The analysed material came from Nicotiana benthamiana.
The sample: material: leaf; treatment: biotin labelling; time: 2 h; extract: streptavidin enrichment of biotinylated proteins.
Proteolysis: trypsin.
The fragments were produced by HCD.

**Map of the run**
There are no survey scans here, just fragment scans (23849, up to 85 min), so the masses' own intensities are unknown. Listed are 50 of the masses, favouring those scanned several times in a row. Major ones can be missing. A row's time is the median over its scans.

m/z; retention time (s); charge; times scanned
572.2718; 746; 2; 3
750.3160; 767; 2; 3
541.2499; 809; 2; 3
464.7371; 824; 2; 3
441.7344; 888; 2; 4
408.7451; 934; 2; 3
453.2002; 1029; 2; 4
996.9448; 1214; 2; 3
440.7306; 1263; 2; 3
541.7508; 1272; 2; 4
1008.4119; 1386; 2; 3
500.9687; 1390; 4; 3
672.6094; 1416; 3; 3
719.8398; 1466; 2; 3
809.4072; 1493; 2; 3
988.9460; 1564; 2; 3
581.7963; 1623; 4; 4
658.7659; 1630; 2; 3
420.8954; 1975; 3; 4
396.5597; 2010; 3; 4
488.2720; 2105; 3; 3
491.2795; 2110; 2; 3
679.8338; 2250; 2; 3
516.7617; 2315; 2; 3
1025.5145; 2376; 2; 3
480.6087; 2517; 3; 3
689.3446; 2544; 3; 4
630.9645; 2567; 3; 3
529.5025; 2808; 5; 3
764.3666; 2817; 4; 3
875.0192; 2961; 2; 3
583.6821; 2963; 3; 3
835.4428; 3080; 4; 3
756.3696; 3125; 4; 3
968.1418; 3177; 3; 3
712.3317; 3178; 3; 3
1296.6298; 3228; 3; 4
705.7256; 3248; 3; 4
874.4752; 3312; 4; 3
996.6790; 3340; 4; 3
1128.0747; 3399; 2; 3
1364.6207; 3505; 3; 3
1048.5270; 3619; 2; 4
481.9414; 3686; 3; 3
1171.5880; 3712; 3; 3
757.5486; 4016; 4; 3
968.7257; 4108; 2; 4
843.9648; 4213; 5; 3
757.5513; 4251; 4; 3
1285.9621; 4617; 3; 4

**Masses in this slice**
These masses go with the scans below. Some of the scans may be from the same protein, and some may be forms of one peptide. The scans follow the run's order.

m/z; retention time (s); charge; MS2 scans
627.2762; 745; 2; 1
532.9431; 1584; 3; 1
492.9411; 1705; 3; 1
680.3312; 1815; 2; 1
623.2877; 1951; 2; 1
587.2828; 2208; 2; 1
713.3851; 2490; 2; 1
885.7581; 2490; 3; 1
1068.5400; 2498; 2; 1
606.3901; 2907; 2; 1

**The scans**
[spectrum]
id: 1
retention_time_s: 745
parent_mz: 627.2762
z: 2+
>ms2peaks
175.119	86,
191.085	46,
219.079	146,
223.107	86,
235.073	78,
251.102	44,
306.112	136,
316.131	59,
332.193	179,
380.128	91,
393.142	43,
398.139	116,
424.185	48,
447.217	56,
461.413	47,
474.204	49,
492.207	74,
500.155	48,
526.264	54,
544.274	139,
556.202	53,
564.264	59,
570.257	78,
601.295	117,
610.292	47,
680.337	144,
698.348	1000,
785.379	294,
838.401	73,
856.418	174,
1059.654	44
Call: YSM(+15.99)ASPGPN(+0.98)GGAK, probability 98%
Annotated peaks:
191.085: M(+15.99)A-CO internal
219.079: M(+15.99)A internal
223.107: a2
235.073: SM(+15.99) internal
251.102: b2
306.112: SM(+15.99)A internal
332.193: y4
380.128: b3-H2O
393.142: SM(+15.99)AS internal
398.139: b3
424.185: PGPN(+0.98)G internal
447.217: y5
492.207: b5-CH4SO
544.274: y6
556.202: b5
601.295: y7
698.348: y8
785.379: y9
838.401: y10-H2O
856.418: y10

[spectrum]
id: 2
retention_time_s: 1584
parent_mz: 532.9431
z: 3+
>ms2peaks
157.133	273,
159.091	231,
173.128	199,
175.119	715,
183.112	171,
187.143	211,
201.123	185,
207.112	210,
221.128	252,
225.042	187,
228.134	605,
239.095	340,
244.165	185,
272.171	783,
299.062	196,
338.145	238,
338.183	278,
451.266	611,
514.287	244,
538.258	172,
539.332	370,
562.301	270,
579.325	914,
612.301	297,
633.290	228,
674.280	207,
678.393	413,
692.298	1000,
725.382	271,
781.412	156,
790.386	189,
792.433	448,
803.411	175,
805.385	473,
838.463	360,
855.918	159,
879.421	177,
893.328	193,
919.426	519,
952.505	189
Call: EAHPEGAINVQIYR, probability 99%
Annotated peaks:
175.119: y1
228.134: IN internal
338.145: b3
338.183: y2
451.266: y3
562.301: y4-NH3
579.325: y4
678.393: y5
692.298: b7
725.382: y13-H2O^2
792.433: y6
805.385: b8
919.426: b9

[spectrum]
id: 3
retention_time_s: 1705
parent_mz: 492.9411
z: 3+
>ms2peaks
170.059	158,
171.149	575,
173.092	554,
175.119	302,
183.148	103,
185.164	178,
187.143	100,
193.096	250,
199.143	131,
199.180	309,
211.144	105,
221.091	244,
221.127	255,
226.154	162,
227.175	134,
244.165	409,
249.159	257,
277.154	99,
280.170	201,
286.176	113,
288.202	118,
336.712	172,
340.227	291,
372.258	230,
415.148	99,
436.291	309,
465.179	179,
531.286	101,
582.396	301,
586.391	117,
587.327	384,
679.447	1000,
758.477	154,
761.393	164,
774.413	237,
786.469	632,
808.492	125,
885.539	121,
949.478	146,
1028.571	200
Call: TALYGYEPPIKPK, probability 99%
Annotated peaks:
173.092: b2
226.154: y2-H2O
244.165: y2
286.176: b3
340.227: y6^2
372.258: y3
436.291: PPIK internal
582.396: y5
679.447: y6
808.492: y7
1028.571: y9

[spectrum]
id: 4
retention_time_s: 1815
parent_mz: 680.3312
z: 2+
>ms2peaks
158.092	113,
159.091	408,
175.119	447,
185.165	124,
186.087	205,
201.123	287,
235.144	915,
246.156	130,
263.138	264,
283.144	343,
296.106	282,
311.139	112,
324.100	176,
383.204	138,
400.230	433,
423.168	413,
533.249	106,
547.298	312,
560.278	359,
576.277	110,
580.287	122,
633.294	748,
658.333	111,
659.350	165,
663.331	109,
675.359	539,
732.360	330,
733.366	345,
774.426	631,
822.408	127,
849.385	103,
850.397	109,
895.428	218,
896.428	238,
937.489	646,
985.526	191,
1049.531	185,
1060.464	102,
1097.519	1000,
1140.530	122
Call: YVC(+57.02)YVQFPQR, probability 99%
Annotated peaks:
158.092: y1-NH3
175.119: y1
235.144: a2
263.138: b2
296.106: C(+57.02)Y-CO internal
324.100: C(+57.02)Y internal
383.204: y3-NH3
400.230: y3
423.168: b3
547.298: y4
658.333: y5-NH3
675.359: y5
774.426: y6
937.489: y7
1097.519: y8

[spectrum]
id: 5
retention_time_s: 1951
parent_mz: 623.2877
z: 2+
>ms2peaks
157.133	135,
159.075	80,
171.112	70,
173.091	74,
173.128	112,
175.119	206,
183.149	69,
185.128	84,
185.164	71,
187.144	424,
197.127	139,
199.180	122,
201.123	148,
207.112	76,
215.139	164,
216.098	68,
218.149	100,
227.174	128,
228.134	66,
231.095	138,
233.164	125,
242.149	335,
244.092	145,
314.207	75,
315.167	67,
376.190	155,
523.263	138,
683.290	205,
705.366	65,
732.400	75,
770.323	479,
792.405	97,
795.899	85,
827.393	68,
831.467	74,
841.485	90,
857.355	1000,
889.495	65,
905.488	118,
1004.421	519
Call: AGLFSSC(+57.02)FGGSR, probability 99%
Annotated peaks:
171.112: GL internal
175.119: y1
242.149: b3
376.190: y4
523.263: y5
683.290: y6
770.323: y7
857.355: y8
1004.421: y9

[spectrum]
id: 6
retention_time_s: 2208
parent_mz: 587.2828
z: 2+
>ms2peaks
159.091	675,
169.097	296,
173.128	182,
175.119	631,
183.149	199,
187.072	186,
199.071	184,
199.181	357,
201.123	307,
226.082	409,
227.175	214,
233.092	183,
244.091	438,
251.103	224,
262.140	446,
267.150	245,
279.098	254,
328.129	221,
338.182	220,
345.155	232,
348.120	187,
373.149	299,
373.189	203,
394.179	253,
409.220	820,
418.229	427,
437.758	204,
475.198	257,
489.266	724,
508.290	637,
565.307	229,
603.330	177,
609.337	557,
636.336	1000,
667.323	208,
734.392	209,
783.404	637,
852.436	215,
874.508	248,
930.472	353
Call: ENFFFAGVDK, probability 99%
Annotated peaks:
226.082: b2-H2O
244.091: b2
262.140: y2
373.149: b3-H2O
418.229: y4
489.266: y5
636.336: y6
783.404: y7
930.472: y8

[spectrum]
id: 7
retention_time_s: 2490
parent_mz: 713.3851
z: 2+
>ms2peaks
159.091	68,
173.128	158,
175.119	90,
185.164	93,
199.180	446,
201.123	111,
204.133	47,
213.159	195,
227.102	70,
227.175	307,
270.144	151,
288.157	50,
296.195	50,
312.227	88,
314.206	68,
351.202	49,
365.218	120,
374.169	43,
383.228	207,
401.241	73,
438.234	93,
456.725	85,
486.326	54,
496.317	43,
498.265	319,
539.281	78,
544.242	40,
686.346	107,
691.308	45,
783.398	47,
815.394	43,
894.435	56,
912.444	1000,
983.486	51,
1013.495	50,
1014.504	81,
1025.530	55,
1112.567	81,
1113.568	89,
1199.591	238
Call: unidentified

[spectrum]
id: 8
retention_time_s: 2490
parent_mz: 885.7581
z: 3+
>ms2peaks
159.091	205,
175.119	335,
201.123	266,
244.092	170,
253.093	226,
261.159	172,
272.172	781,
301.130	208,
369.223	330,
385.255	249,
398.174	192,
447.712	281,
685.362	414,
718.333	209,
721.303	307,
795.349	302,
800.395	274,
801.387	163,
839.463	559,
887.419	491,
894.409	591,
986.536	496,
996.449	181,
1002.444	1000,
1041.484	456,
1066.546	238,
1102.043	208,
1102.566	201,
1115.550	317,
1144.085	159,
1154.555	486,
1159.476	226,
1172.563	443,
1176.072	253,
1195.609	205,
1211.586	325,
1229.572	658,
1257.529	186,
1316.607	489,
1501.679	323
Call: DHPGM(+15.99)IQVFLGQSGGLDSDGNELPR, probability 98%
Annotated peaks:
175.119: y1
244.092: NE internal
253.093: b2
261.159: FL internal
272.172: y2
385.255: y3
398.174: b7^2
447.712: b8^2
685.362: y6
795.349: b7
800.395: y7
887.419: y8
894.409: b8
1002.444: y9
1041.484: b9
1115.550: y10
1154.555: b10
1172.563: y11
1211.586: b11
1229.572: y12
1316.607: y13
1501.679: y15

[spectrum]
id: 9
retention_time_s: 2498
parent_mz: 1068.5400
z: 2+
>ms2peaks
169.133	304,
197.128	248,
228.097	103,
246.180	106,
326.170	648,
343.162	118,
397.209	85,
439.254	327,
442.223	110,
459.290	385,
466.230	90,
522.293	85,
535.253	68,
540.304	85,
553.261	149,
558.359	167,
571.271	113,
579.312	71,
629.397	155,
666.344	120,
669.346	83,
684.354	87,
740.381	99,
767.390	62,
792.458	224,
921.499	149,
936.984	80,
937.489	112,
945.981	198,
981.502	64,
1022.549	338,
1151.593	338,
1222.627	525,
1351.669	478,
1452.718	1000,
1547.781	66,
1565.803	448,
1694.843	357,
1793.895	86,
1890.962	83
Call: SSAPVELTEAETEYAVNVVK, probability 99%
Annotated peaks:
169.133: PV-CO internal
197.128: PV internal
228.097: b3-H2O
246.180: y2
326.170: PVE internal
343.162: b4
397.209: APVE internal
439.254: PVEL internal
442.223: b5
459.290: y4
540.304: PVELT internal
553.261: b6-H2O
558.359: y5
571.271: b6
629.397: y6
666.344: b7-H2O
669.346: PVELTE internal
684.354: b7
767.390: b8-H2O
792.458: y7
921.499: y8
936.984: y17-H2O^2
937.489: y17-H2O^2 iso1
945.981: y17^2
981.502: y18^2
1022.549: y9
1151.593: y10
1222.627: y11
1351.669: y12
1452.718: y13
1547.781: y14-H2O
1565.803: y14
1694.843: y15
1793.895: y16
1890.962: y17

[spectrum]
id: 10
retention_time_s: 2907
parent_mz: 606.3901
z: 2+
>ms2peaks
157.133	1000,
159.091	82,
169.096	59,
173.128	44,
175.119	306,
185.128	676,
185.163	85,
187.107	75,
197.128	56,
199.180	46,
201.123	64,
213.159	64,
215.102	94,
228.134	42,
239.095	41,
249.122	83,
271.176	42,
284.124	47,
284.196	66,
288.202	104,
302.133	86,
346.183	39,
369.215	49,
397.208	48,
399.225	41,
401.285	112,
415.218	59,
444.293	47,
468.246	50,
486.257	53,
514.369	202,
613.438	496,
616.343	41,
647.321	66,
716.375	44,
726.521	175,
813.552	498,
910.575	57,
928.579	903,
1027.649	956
Call: AIVDSIVILIR, probability 99%
Annotated peaks:
157.133: a2
173.128: SI-CO internal
175.119: y1
185.128: b2
185.163: IV-CO internal
187.107: VD-CO internal
201.123: SI internal
213.159: IV internal
215.102: VD internal
271.176: y2-NH3
284.124: VDS-H2O internal
284.196: b3
288.202: y2
302.133: VDS internal
399.225: b4
401.285: y3
415.218: IVDS internal
468.246: b5-H2O
486.257: b5
514.369: y4
613.438: y5
726.521: y6
813.552: y7
910.575: y8-H2O
928.579: y8
1027.649: y9

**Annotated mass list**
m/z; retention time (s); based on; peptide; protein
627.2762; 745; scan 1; YSM(+15.99)ASPGPN(+0.98)GGAK; Cellulose synthase (A0A1U7YBQ4)
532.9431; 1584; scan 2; EAHPEGAINVQIYR; Rhodanese-like domain-containing protein 14, chloroplastic (A0A1U7WMZ5)
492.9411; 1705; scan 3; TALYGYEPPIKPK; Cellulose synthase (A0A1U7YBQ4)
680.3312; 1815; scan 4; YVC(+57.02)YVQFPQR; Cellulose synthase (A0A1U7YBQ4)
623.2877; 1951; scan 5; AGLFSSC(+57.02)FGGSR; Cellulose synthase (A0A1U7YBQ4)
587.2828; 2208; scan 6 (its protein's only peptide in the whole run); ENFFFAGVDK; 3-hydroxyacyl-[acyl-carrier-protein] dehydratase (A0A1U7VA73) (rests on one peptide)
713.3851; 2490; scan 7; unknown; -
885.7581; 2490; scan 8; DHPGM(+15.99)IQVFLGQSGGLDSDGNELPR; Cellulose synthase (A0A1U7YBQ4)
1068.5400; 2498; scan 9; SSAPVELTEAETEYAVNVVK; Coatomer subunit gamma (A0A1U7YPW1)
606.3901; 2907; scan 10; AIVDSIVILIR; Coatomer subunit gamma (A0A1U7YPW1)

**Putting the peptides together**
- Scans 1, 3, 4, 5 and 8: 5 peptides of Cellulose synthase (LOC104245471, A0A1U7YBQ4, Nicotiana sylvestris). These scans cover residues 160-172, 501-525, 592-601, 644-656 and 660-671 of its 1087 residues.
- Scans 9 and 10: 2 peptides of Coatomer subunit gamma (LOC104246704, A0A1U7YPW1, Nicotiana sylvestris). These scans cover residues 420-430 and 641-660 of its 886 residues.